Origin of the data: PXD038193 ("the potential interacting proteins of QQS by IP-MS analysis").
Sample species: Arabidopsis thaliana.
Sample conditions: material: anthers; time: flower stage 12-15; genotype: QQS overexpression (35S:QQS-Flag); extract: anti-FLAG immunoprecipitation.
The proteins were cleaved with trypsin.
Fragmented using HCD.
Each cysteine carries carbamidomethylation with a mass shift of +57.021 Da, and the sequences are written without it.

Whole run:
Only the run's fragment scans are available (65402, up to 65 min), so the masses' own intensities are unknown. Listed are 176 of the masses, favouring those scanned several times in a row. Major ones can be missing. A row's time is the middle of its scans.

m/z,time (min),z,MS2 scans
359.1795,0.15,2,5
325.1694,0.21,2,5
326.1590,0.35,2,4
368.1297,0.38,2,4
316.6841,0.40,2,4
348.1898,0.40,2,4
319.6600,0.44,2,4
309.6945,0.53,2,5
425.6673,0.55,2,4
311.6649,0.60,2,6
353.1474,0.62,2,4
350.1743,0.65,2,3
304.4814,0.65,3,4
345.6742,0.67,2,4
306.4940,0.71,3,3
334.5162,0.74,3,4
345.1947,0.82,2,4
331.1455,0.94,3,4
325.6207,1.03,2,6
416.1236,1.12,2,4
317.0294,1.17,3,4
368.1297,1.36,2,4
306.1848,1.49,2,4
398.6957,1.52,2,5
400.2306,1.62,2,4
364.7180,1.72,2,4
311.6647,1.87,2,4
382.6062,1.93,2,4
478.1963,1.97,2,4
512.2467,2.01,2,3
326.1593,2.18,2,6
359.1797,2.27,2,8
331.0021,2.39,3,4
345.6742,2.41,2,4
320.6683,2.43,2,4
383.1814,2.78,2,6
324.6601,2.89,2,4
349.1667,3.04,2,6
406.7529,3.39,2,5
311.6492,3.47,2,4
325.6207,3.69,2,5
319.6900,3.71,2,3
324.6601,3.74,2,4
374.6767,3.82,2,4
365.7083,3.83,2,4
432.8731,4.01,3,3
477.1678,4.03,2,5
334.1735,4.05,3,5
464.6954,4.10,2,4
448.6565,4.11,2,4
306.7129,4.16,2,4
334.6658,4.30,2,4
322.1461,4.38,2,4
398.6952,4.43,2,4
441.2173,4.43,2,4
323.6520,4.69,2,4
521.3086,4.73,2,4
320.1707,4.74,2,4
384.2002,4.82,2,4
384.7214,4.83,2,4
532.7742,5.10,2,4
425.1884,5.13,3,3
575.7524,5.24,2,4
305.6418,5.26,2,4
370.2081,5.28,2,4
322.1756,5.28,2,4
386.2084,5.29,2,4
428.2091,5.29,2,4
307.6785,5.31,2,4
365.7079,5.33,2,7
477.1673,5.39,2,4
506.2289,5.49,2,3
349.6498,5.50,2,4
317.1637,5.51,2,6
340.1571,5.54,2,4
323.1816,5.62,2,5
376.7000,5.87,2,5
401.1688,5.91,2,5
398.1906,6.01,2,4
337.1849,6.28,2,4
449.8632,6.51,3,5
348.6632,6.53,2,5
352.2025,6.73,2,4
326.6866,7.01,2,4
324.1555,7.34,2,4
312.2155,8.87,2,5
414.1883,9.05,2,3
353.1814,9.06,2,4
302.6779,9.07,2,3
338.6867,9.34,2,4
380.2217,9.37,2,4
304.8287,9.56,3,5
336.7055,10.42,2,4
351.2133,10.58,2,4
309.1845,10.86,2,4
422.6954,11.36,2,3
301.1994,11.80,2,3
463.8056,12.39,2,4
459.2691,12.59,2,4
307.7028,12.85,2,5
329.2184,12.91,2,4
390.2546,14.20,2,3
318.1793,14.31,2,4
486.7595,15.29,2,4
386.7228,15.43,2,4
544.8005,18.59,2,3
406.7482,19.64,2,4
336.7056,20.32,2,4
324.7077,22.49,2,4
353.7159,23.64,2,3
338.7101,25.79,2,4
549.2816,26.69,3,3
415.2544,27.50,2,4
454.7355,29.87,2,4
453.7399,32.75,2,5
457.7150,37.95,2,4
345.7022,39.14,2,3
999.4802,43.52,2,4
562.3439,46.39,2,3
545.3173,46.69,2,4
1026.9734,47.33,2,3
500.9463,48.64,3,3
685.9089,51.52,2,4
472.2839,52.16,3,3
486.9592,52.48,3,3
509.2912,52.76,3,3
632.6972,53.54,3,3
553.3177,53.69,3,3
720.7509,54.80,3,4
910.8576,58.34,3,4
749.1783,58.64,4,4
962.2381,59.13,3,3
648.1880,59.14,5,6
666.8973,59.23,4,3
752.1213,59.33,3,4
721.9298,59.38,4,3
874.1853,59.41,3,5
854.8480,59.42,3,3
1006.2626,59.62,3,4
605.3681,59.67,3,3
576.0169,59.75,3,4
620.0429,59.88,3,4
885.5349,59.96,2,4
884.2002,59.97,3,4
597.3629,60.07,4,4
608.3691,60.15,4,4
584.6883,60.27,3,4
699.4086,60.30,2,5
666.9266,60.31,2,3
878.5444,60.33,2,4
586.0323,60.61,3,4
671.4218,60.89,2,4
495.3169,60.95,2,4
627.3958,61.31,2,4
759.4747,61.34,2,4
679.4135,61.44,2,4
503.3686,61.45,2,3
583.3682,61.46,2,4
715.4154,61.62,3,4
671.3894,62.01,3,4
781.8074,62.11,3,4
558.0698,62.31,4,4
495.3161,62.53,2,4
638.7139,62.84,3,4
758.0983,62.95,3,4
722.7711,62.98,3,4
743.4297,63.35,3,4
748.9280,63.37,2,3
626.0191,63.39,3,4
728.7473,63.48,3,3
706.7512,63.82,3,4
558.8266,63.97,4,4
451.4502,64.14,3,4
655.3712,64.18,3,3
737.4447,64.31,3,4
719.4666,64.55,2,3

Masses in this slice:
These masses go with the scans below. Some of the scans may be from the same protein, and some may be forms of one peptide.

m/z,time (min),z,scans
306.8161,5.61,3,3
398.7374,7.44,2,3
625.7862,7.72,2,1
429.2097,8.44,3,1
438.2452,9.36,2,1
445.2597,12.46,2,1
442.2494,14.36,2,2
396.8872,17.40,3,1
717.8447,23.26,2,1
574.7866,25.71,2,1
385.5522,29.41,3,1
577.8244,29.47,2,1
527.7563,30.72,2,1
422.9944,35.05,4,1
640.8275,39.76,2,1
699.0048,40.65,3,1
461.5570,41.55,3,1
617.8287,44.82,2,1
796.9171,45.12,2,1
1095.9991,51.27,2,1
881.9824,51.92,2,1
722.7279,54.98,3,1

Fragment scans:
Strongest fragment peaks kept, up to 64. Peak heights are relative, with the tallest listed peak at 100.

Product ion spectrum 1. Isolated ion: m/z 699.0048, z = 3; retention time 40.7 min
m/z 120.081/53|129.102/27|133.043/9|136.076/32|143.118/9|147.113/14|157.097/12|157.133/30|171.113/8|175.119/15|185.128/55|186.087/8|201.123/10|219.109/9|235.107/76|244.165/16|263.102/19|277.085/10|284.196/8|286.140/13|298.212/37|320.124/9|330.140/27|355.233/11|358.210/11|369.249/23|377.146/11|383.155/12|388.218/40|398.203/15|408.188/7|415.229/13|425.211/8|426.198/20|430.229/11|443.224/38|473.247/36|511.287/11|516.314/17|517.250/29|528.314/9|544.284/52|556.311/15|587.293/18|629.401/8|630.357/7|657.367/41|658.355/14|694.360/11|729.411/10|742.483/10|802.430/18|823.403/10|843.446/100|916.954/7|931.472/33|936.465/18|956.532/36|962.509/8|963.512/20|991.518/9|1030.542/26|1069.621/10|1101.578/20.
Assignments: 235.107 a2 | 120.081 Imm-F | 388.218 y4 | 129.102 y1-H2O | 263.102 b2 | 516.314 y5 | 147.113 y1 | 377.146 b4 | 742.483 y7 | 320.124 b3 | 629.401 y6 | 916.954 y18^2
Putative IDs:
* DFGGFDGEDDQAVLLKPGSK (prob. 0.90)
Source protein: Trafficking protein particle complex II-specific subunit 130 homolog (TRS130, F4K0C4)

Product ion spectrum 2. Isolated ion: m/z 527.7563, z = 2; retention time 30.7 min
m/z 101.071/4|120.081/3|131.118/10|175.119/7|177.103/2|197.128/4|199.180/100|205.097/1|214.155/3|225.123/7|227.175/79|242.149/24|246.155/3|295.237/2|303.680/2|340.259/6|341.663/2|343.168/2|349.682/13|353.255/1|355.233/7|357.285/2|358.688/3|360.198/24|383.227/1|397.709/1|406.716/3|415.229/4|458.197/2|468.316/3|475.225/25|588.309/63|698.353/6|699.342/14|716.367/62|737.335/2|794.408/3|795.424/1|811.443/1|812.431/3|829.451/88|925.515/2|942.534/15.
Assignments: none made
Putative IDs: unknown

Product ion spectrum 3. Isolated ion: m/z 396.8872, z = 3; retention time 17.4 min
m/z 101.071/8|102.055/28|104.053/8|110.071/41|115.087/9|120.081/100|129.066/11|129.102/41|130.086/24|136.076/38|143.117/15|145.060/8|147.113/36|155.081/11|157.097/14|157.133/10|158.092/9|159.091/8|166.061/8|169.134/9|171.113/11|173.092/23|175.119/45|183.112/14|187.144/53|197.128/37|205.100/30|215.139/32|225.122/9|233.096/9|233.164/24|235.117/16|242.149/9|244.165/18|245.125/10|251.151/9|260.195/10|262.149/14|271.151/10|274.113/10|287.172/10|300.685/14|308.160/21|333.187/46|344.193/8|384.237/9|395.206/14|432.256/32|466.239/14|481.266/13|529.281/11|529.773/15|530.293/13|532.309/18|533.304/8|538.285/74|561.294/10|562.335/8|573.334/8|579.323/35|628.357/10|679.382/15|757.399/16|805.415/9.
Assignments: 120.081 Imm-F | 538.285 y9^2 | 333.187 y3 | 175.119 y1 | 432.256 y4 | 102.055 Imm-E | 757.399 b6 | 529.773 y9-NH3^2 | 262.149 y2 | 481.266 y8^2 | 529.281 y9-H2O^2 | 561.294 y5 | 628.357 b5 | 245.125 y2-NH3 | 805.415 y7 | 158.092 y1-NH3 | 384.237 b3
Putative IDs:
* LNRPFEVASR (prob. 0.99)
Source protein: Trafficking protein particle complex II-specific subunit 130 homolog (TRS130, F4K0C4)

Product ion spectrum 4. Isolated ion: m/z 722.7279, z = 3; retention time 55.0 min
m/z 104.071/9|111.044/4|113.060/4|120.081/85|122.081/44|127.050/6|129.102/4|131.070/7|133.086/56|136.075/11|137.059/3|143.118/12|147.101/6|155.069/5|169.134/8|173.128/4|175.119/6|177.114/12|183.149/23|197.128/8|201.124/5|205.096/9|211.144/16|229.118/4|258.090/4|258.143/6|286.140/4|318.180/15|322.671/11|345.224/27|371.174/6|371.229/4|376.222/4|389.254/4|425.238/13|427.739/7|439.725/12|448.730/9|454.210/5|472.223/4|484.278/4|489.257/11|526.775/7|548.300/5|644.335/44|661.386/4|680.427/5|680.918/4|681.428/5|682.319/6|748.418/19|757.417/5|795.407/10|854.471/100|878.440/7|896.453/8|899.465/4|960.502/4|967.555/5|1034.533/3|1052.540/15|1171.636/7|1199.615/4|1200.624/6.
Assignments: 854.471 y8 | 120.081 Imm-F | 644.335 y6 | 345.224 y3 | 183.149 int(LP-CO) | 211.144 int(LP) | 318.180 int(GFL) | 1052.540 b10 | 425.238 b4 | 322.671 y6^2 | 795.407 b7 | 205.096 int(GF) | 896.453 b8 | 169.134 a2 | 197.128 b2 | 878.440 b8-H2O | 1171.636 y11 | 427.739 y8^2 | 371.174 int(PCL) | 682.319 b6 | 1200.624 b11 M+1 | 258.143 int(TVG) | 175.119 y1 | 967.555 y9 | 201.124 int(TV) | 757.417 y7 | 1199.615 b11 | 229.118 int(LD) | 258.090 int(PC) | 371.229 int(LTVG) | 472.223 int(PCLT) | 173.128 int(TV-CO) | 484.278 y9^2 | 286.140 int(DGL) | 1034.533 b10-H2O
Putative IDs:
* PVLDPCLTVGFLPLPSDGLR (prob. 0.99)
Source protein: Trafficking protein particle complex II-specific subunit 130 homolog (TRS130, F4K0C4)

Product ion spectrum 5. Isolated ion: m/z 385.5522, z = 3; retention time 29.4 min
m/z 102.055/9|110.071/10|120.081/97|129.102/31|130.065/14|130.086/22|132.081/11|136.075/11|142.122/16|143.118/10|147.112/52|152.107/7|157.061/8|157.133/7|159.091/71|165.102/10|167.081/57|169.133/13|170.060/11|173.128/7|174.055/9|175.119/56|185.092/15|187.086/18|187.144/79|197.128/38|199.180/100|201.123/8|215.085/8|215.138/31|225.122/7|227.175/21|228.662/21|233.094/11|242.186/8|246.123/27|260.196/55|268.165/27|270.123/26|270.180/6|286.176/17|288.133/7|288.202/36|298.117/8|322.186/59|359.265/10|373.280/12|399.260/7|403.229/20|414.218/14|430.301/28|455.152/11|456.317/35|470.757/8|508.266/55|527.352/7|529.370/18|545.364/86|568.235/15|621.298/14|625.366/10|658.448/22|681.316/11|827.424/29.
Assignments: 187.144 y3^2 | 260.196 y2 | 147.112 y1 | 197.128 b2-H2O | 129.102 y1-H2O | 215.138 b2 | 827.424 y7 | 130.086 y1-NH3 | 414.218 y7^2 | 373.280 y3 | 455.152 int(SDHD) | 110.071 Imm-H | 625.366 y5 | 470.757 y8^2 | 242.186 y2-H2O
Putative IDs:
* LTISDHDLLK (prob. 0.99)
Source protein: Trafficking protein particle complex II-specific subunit 130 homolog (TRS130, F4K0C4)

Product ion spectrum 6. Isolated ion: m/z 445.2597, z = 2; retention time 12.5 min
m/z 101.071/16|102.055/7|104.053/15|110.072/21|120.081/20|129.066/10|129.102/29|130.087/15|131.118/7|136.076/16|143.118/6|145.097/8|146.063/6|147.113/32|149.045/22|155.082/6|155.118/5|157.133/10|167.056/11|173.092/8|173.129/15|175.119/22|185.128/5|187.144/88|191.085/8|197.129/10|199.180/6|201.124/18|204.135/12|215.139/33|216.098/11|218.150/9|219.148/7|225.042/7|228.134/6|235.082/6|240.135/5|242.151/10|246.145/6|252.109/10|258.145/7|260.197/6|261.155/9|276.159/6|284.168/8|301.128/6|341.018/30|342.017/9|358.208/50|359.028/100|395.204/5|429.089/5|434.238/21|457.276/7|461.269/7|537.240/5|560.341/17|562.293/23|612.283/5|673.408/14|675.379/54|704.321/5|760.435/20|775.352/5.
Assignments: 187.144 a2 | 675.379 y6 | 215.139 b2 | 562.293 y5 | 175.119 y1 | 434.238 y4 | 101.071 Imm-Q | 197.129 b2-H2O
Putative IDs:
* TILQATSR (prob. 0.98)
Source protein: Trafficking protein particle complex II-specific subunit 130 homolog (TRS130, F4K0C4)

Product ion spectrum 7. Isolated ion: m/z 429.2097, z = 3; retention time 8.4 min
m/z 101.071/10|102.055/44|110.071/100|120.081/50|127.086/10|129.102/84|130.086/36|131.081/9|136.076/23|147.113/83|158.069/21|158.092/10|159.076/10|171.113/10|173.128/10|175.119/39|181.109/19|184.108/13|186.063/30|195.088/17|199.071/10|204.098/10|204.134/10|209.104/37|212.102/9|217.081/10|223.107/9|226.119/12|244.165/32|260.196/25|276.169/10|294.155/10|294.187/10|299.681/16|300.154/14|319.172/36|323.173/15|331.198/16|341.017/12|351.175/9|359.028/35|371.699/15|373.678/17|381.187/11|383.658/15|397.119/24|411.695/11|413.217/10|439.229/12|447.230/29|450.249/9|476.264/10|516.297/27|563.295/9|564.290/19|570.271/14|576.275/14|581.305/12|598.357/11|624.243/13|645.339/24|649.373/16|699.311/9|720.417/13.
Assignments: 110.071 Imm-H | 102.055 Imm-E | 175.119 y1 | 319.172 y3 | 447.230 y4 | 195.088 b2 | 576.275 y5 | 581.305 b6 | 381.187 b4 | 101.071 Imm-Q | 158.092 y1-NH3 | 476.264 b5-H2O | 294.155 b3 | 563.295 b6-H2O
Putative IDs:
* GHVSLSEEQGSR (prob. 0.99)
Source protein: Trafficking protein particle complex II-specific subunit 130 homolog (TRS130, F4K0C4)

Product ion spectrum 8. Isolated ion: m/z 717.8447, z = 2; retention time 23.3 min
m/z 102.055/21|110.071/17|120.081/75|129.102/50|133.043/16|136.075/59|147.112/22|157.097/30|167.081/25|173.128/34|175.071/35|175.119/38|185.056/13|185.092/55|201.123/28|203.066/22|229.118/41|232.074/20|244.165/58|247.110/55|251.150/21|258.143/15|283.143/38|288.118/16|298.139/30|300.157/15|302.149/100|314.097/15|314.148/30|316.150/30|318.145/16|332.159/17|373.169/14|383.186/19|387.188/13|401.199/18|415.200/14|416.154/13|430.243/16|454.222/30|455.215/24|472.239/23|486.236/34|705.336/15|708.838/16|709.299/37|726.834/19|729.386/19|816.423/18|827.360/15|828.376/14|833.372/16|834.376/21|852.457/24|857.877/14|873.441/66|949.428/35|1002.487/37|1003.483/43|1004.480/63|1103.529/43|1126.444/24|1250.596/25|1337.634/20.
Assignments: 120.081 Imm-F | 873.441 y9 | 185.092 b2 | 1103.529 y11 | 1003.483 y10 M+1 | 175.119 y1 | 1002.487 y10 | 157.097 a2 | 314.148 b3-H2O | 167.081 b2-H2O | 1250.596 y12 | 102.055 Imm-E | 1337.634 y13 | 729.386 y7 | 401.199 int(LEAS) | 816.423 y8 | 332.159 b3 | 708.838 prec-H2O^2 | 288.118 int(TEG) | 430.243 y4 | 258.143 int(SGL) | 300.157 int(GLE) | 415.200 b4-H2O | 387.188 int(SGLE)
Putative IDs:
* PSFTEGSGLEASPR (prob. 0.99)
Source protein: Trafficking protein particle complex II-specific subunit 130 homolog (TRS130, F4K0C4)

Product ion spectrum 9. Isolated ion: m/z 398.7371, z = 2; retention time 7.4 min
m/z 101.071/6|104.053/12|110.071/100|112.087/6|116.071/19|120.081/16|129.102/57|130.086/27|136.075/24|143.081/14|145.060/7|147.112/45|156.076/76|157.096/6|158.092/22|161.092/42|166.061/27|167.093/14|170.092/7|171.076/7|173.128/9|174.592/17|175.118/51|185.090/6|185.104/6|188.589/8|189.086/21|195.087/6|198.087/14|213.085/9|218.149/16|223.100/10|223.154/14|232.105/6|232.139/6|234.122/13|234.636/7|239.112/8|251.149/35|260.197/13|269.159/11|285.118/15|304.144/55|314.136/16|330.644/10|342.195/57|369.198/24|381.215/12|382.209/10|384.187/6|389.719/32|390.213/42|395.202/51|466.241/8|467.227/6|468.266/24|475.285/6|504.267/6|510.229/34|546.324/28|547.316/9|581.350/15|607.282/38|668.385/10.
Assignments: 110.071 Imm-H | 129.102 y1-H2O | 342.195 y7^2 | 147.112 y1 | 251.149 b2 | 546.324 y6 | 130.086 y1-NH3 | 218.149 y2 | 223.154 a2 | 466.241 b5 | 475.285 y5
Putative IDs:
* IHASGIAK (prob. 0.99)
Source protein: 26S proteasome regulatory subunit S10B homolog B (RPT4B, Q9MAK9)

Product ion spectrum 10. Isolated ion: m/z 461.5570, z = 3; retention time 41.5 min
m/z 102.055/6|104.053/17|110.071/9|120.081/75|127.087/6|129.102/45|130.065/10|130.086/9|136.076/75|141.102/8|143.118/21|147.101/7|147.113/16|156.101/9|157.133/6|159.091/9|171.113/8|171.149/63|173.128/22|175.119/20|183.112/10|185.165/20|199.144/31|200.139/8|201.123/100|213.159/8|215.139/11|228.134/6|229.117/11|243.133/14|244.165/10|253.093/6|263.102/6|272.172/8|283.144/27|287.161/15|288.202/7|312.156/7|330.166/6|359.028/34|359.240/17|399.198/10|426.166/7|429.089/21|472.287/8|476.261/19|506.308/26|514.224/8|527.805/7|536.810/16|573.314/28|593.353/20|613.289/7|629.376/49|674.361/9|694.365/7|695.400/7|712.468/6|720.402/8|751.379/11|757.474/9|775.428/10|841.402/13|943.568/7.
Assignments: 120.081 Imm-F | 506.308 y4 | 175.119 y1 | 104.053 Imm-M | 359.240 y3 | 200.139 a2 | 288.202 y2 | 694.365 y6 | 102.055 Imm-E | 228.134 b2
Putative IDs:
* NICTEAGMFAIR (prob. 0.99)
Source protein: 26S proteasome regulatory subunit S10B homolog B (RPT4B, Q9MAK9) (or a close relative)
Probably mixed in: DIYFDLVDHDK, charge 3, m/z 460.55; its peaks: 147.113 y1 | 229.117 b2 | 399.198 y3 | 514.224 y4 | 613.289 y5 | 841.402 y7

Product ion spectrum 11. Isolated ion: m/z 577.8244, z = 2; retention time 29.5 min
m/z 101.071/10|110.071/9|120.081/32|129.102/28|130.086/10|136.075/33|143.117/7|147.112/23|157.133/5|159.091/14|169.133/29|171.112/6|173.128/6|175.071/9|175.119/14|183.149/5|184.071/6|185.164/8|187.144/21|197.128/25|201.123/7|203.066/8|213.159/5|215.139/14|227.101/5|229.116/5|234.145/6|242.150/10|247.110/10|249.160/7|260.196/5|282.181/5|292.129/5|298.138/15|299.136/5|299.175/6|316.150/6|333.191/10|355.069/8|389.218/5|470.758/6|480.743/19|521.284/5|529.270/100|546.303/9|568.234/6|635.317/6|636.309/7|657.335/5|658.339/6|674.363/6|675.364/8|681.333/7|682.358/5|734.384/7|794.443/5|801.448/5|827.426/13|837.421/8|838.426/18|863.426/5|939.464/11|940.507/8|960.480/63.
Same neutral mass as scan 5, in a different charge state and at about the same time. Recurring here: that scan's b2, y1, y2, y7 and y8^2.
Assignments: 129.102 y1-H2O | 197.128 b2-H2O | 147.112 y1 | 187.144 a2 | 215.139 b2 | 827.426 y7 | 130.086 y1-NH3 | 110.071 Imm-H | 940.507 y8 | 470.758 y8^2 | 260.196 y2 | 521.284 y9^2
Putative IDs:
* LTISDHDLLK (prob. 0.99)
Source protein: Trafficking protein particle complex II-specific subunit 130 homolog (TRS130, F4K0C4)
Probably mixed in: VPPEVMESIR, charge 2, m/z 578.81; its peaks: 175.119 y1 | 635.317 y5 | 734.384 y6 | 863.426 y7 | 960.480 y8

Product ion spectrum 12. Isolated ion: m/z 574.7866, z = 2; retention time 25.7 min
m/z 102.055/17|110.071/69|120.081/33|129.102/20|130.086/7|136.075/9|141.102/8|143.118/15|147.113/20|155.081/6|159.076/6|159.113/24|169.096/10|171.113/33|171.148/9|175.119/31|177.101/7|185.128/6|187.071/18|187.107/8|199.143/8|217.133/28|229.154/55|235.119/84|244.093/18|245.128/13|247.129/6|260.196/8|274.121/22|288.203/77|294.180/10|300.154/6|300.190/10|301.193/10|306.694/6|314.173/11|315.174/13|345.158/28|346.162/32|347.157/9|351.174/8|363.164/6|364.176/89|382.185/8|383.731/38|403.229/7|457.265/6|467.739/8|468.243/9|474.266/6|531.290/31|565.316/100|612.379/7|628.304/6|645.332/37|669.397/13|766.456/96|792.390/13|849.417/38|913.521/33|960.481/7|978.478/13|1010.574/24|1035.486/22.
Assignments: 288.203 y2 | 849.417 y8 | 645.332 y6 | 171.113 b2 | 120.081 Imm-F | 531.290 y5 | 175.119 y1 | 1035.486 y10 | 244.093 int(GEG) | 102.055 Imm-E | 143.118 a2 | 792.390 y7 | 403.229 y3 | 300.154 b3 | 474.266 y4 | 628.304 y6-NH3
Putative IDs:
* LGEGFNGADLR (prob. 0.99)
Source protein: 26S proteasome regulatory subunit S10B homolog B (RPT4B, Q9MAK9)

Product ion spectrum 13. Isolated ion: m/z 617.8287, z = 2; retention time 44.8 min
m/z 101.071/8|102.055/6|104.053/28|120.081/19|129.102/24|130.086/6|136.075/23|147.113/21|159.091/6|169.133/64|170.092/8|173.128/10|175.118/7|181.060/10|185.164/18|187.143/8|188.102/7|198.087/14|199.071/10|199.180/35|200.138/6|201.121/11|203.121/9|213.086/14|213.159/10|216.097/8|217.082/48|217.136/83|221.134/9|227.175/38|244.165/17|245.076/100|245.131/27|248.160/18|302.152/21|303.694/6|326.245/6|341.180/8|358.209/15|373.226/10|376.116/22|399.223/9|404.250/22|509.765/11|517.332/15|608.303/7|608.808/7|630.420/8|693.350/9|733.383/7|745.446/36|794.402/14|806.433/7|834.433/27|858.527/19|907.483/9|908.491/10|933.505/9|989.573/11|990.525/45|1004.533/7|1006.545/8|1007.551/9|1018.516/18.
Assignments: 217.136 a2 | 990.525 y9 | 104.053 Imm-M | 245.131 b2 | 834.433 y7 | 129.102 y1-H2O | 147.113 y1 | 302.152 b3 | 120.081 Imm-F | 244.165 y2 | 358.209 y3 | 933.505 y8 | 341.180 y3-NH3 | 733.383 y6 | 130.086 y1-NH3
Putative IDs:
* LMGVTDFINPK (prob. 0.99)
Source protein: Alcohol dehydrogenase-like 3 (At1g32780, A1L4Y2)

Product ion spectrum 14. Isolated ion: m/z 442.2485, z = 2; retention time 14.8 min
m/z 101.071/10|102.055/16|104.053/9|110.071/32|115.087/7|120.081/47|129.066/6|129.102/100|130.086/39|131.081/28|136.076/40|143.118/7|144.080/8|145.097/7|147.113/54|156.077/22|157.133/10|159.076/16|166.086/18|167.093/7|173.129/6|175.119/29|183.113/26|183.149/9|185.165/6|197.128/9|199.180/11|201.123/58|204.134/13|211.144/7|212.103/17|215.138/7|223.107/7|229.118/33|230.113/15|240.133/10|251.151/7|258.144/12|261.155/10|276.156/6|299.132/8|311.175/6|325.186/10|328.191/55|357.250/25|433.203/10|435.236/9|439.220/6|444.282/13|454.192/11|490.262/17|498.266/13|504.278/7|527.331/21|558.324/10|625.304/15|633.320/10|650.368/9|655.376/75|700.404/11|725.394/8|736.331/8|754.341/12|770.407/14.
Assignments: 129.102 y1-H2O | 655.376 y6 | 201.123 a2 | 328.191 y6^2 | 147.113 y1 | 130.086 y1-NH3 | 229.118 b2 | 357.250 y3 | 770.407 y7 | 444.282 y4 | 558.324 y5 | 299.132 int(PNS)
Putative IDs:
* IDPNSPLK (prob. 0.99)
Source protein: Alcohol dehydrogenase-like 3 (At1g32780, A1L4Y2)

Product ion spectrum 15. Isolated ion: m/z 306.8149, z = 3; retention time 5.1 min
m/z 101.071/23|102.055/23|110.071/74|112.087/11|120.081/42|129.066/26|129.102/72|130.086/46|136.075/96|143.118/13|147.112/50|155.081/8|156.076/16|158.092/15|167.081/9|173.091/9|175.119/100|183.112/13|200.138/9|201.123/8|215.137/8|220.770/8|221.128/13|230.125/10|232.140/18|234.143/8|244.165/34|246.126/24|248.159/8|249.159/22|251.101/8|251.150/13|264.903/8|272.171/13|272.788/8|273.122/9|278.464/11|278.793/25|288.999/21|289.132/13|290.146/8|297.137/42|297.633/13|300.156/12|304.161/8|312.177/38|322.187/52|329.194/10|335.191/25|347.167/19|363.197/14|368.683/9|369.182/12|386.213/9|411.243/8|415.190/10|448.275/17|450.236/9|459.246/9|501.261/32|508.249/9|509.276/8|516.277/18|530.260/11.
Assignments: none made
Putative IDs: no confident match

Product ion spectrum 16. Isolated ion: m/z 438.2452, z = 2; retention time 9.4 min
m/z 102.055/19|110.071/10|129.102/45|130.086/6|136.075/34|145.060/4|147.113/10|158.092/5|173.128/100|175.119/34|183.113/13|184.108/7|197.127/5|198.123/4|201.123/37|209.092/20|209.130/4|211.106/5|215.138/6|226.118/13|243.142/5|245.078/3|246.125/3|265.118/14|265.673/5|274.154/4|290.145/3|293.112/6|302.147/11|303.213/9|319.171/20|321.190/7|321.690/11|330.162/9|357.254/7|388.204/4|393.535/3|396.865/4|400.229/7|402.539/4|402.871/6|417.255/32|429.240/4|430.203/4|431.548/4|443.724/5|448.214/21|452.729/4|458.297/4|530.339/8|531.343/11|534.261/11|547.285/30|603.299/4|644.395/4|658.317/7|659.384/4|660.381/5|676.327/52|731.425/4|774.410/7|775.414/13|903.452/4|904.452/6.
Assignments: 129.102 y1-H2O | 147.113 y1 | 357.254 y3 | 130.086 y1-NH3 | 731.425 y7 | 458.297 y4 | 644.395 y6 | 145.060 b2 | 429.240 prec-H2O^2
Putative IDs:
* GSSSVTPLK (prob. 0.90)
Source protein: Trafficking protein particle complex II-specific subunit 130 homolog (TRS130, F4K0C4)
Probably mixed in: NKYEDEINKR, charge 3, m/z 436.89; its peaks: 175.119 y1 | 303.213 y2 | 417.255 y3 | 530.339 y4 | 659.384 y5 | 774.410 y6 | 903.452 y7

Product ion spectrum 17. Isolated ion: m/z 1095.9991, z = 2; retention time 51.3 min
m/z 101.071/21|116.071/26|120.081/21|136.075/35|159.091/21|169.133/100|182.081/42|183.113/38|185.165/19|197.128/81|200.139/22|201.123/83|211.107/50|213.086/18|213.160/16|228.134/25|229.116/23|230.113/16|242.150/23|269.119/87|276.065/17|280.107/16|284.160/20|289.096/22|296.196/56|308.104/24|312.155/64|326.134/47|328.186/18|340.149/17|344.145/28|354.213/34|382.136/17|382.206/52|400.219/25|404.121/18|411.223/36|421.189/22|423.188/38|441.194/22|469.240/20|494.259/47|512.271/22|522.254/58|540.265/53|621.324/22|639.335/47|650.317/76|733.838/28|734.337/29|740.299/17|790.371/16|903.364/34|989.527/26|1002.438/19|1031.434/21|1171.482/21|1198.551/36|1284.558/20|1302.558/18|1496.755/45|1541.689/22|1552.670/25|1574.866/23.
Assignments: 201.123 a2 | 650.317 y6 | 312.155 int(VDP) | 522.254 b5-H2O | 296.196 int(PVV) | 540.265 b5 | 382.206 int(PGNI) | 211.107 b2-H2O | 639.335 b6 | 326.134 b3-H2O | 182.081 y1 | 423.188 b4-H2O | 411.223 int(VDPV) | 136.075 Imm-Y | 344.145 b3 | 1552.670 y13 | 229.116 b2 | 621.324 b6-H2O | 512.271 a5 | 1541.689 b13 | 441.194 b4 | 1031.434 y9 | 469.240 int(PGNIS) | 382.136 int(HED)
Putative IDs:
* EVDPVVYNMLHEDPGNISY (prob. 0.90)
Source protein: 26S proteasome regulatory subunit S10B homolog B (RPT4B, Q9MAK9) (or a close relative)

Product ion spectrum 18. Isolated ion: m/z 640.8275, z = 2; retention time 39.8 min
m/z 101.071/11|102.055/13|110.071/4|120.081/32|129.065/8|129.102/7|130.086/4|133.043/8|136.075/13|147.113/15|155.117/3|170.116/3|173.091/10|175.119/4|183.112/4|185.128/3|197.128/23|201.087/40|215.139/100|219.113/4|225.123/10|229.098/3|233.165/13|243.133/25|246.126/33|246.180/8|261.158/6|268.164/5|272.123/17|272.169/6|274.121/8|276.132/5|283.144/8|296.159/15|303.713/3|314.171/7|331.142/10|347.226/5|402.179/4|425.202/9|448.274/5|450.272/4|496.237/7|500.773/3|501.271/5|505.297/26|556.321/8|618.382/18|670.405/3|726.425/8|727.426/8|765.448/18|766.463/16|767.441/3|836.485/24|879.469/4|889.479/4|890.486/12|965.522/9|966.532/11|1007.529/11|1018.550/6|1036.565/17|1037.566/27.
Assignments: 246.126 a2 | 120.081 Imm-F | 147.113 y1 | 1007.529 y10 | 331.142 b3 | 246.180 y2 | 133.043 a1 | 274.121 b2 | 129.102 y1-H2O | 402.179 b4 | 450.272 y4 | 879.469 y8 | 130.086 y1-NH3
Putative IDs:
* CLGAICGVGFVK (prob. 0.80)
Source protein: Aquaporin PIP2-7 (PIP2-7, P93004) (or a close relative), if the peptide is right

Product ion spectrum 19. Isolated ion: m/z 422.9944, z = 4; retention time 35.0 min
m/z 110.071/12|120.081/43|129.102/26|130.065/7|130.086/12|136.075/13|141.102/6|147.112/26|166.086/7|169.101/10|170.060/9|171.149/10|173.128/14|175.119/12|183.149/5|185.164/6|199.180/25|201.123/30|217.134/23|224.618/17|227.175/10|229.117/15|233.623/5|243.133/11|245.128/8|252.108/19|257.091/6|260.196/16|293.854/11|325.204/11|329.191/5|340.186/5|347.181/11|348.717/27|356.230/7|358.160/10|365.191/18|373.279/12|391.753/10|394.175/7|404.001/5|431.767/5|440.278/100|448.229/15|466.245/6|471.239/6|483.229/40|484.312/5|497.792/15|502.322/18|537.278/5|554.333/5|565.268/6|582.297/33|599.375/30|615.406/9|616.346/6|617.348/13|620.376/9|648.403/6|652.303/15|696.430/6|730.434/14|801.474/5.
Assignments: 440.278 y8^2 | 483.229 b4 | 582.297 b5 | 497.792 y9^2 | 175.119 y1 | 293.854 y8^3 | 391.753 y7^2 | 356.230 y6^2 | 565.268 b5-NH3 | 431.767 y8-NH3^2 | 329.191 y3 | 554.333 y10^2
Putative IDs:
* NRPDVLDPALLRPGR (prob. 0.99)
Source protein: 26S proteasome regulatory subunit S10B homolog B (RPT4B, Q9MAK9) (or a close relative)

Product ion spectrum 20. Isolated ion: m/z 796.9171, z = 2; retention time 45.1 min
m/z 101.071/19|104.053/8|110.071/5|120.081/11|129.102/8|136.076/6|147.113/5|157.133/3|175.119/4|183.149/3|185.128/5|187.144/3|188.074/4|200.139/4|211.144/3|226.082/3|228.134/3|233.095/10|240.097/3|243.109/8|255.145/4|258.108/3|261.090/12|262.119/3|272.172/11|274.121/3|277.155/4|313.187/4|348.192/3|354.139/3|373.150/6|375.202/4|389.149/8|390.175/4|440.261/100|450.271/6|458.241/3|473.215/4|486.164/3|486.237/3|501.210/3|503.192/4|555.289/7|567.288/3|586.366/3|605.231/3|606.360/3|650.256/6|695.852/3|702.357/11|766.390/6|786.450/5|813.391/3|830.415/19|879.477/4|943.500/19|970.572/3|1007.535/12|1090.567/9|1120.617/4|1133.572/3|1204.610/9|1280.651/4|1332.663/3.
Assignments: 101.071 Imm-Q | 1007.535 y10 | 120.081 Imm-F | 129.102 y1-H2O | 766.390 y7 | 450.271 y4 | 147.113 y1 | 185.128 b2 | 473.215 b4 | 313.187 b3 | 1280.651 y12 | 1120.617 y11 | 879.477 y8 | 157.133 a2 | 606.360 y6
Putative IDs:
* IAQCLGAICGVGFVK (prob. 0.99)
Source protein: Aquaporin PIP2-7 (PIP2-7, P93004) (or a close relative)

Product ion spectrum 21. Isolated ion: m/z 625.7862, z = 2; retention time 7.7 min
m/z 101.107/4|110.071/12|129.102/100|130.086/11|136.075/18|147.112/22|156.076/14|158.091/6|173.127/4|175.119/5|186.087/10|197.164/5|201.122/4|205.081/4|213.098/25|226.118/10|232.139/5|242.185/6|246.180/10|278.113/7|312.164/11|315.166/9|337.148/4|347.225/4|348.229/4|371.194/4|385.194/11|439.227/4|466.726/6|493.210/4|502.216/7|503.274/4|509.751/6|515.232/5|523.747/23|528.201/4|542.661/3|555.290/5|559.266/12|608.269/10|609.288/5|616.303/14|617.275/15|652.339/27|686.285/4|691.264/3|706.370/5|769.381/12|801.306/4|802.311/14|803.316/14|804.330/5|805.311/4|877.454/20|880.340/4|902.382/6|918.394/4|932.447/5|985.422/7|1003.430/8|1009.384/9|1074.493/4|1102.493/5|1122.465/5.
Assignments: 523.747 b9^2 | 136.075 Imm-Y | 617.275 prec-NH3^2 | 110.071 Imm-H | 559.266 b10^2 | 769.381 b7 | 385.194 b7^2 | 1009.384 y9 | 242.185 b2 | 466.726 b8^2 | 1122.465 y10 | 932.447 b8 | 515.232 b9-NH3^2 | 880.340 y8 | 205.081 y2 | 101.107 a1
Putative IDs:
* KLESSSHYNAD (prob. 0.99)
Source protein: 26S proteasome regulatory subunit S10B homolog B (RPT4B, Q9MAK9) (or a close relative)

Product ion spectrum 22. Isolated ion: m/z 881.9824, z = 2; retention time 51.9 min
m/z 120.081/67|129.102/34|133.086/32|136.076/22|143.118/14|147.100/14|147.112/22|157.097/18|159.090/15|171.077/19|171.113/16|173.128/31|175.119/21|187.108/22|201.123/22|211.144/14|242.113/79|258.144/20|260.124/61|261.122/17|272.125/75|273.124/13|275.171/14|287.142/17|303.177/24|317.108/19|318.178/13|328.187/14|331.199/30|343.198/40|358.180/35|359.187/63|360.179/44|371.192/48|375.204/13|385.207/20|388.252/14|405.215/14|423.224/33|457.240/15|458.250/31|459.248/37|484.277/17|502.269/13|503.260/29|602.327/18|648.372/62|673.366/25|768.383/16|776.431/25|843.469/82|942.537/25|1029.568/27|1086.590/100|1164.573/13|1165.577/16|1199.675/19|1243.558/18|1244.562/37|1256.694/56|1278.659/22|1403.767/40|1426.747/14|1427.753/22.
Assignments: 1086.590 y12 | 843.469 y9 | 242.113 b3-H2O | 120.081 Imm-F | 260.124 b3 | 1256.694 y14 | 371.192 int(AVAE) | 1403.767 y15 | 129.102 int(VG-CO) | 503.260 y5 | 1029.568 y11 | 942.537 y10 | 673.366 y7 | 303.177 y3 | 187.108 int(SV) | 175.119 y1 | 258.144 int(LGS) | 1199.675 y13 | 171.077 b2-H2O | 157.097 int(VG) | 602.327 y6 | 171.113 int(AV) | 143.118 int(AV-CO) | 375.204 int(AVFG)
Putative IDs:
* STAVFGLGSVGLAVAEGAR picked at isotope +1 (prob. 0.99)
Source protein: Alcohol dehydrogenase-like 3 (At1g32780, A1L4Y2)

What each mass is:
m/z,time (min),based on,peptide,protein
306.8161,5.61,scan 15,unknown,-
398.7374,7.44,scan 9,IHASGIAK,RPT4B
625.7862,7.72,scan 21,KLESSSHYNAD,RPT4B (or a close relative)
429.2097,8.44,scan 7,GHVSLSEEQGSR,TRS130
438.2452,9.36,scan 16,GSSSVTPLK,TRS130
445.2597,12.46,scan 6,TILQATSR,TRS130
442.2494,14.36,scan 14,IDPNSPLK,At1g32780
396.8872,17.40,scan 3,LNRPFEVASR,TRS130
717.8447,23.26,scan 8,PSFTEGSGLEASPR,TRS130
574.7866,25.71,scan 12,LGEGFNGADLR,RPT4B
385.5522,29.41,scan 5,LTISDHDLLK,TRS130
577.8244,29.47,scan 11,LTISDHDLLK,TRS130
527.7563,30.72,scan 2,unknown,-
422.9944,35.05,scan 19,NRPDVLDPALLRPGR,RPT4B (or a close relative)
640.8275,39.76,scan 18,CLGAICGVGFVK (uncertain),"PIP2-7 (or a close relative), if the peptide is right"
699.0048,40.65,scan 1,DFGGFDGEDDQAVLLKPGSK,TRS130
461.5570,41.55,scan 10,NICTEAGMFAIR,RPT4B (or a close relative)
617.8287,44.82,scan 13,LMGVTDFINPK,At1g32780
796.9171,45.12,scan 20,IAQCLGAICGVGFVK,PIP2-7 (or a close relative)
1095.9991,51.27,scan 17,EVDPVVYNMLHEDPGNISY,RPT4B (or a close relative)
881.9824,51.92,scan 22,STAVFGLGSVGLAVAEGAR picked at isotope +1,At1g32780
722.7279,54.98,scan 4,PVLDPCLTVGFLPLPSDGLR,TRS130

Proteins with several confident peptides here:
- Scans 1, 3, 4, 5, 6, 7, 8, 11 and 16: 8 peptides of Trafficking protein particle complex II-specific subunit 130 homolog (TRS130, F4K0C4). These scans cover residues 259-278, 309-318, 440-447, 489-502, 547-556, 945-953, 1124-1143 and 1192-1203 of its 1259 residues.
- Scans 9, 10, 12, 17, 19 and 21: 6 peptides of 26S proteasome regulatory subunit S10B homolog B (RPT4B, Q9MAK9). These scans cover residues 120-138, 286-300, 321-328, 340-362 and 385-395 of its 399 residues. 4 of the peptides could also come from a close relative.
- Scans 13, 14 and 22: 3 peptides of Alcohol dehydrogenase-like 3 (At1g32780, A1L4Y2). These scans cover residues 174-181, 208-226 and 248-258 of its 394 residues.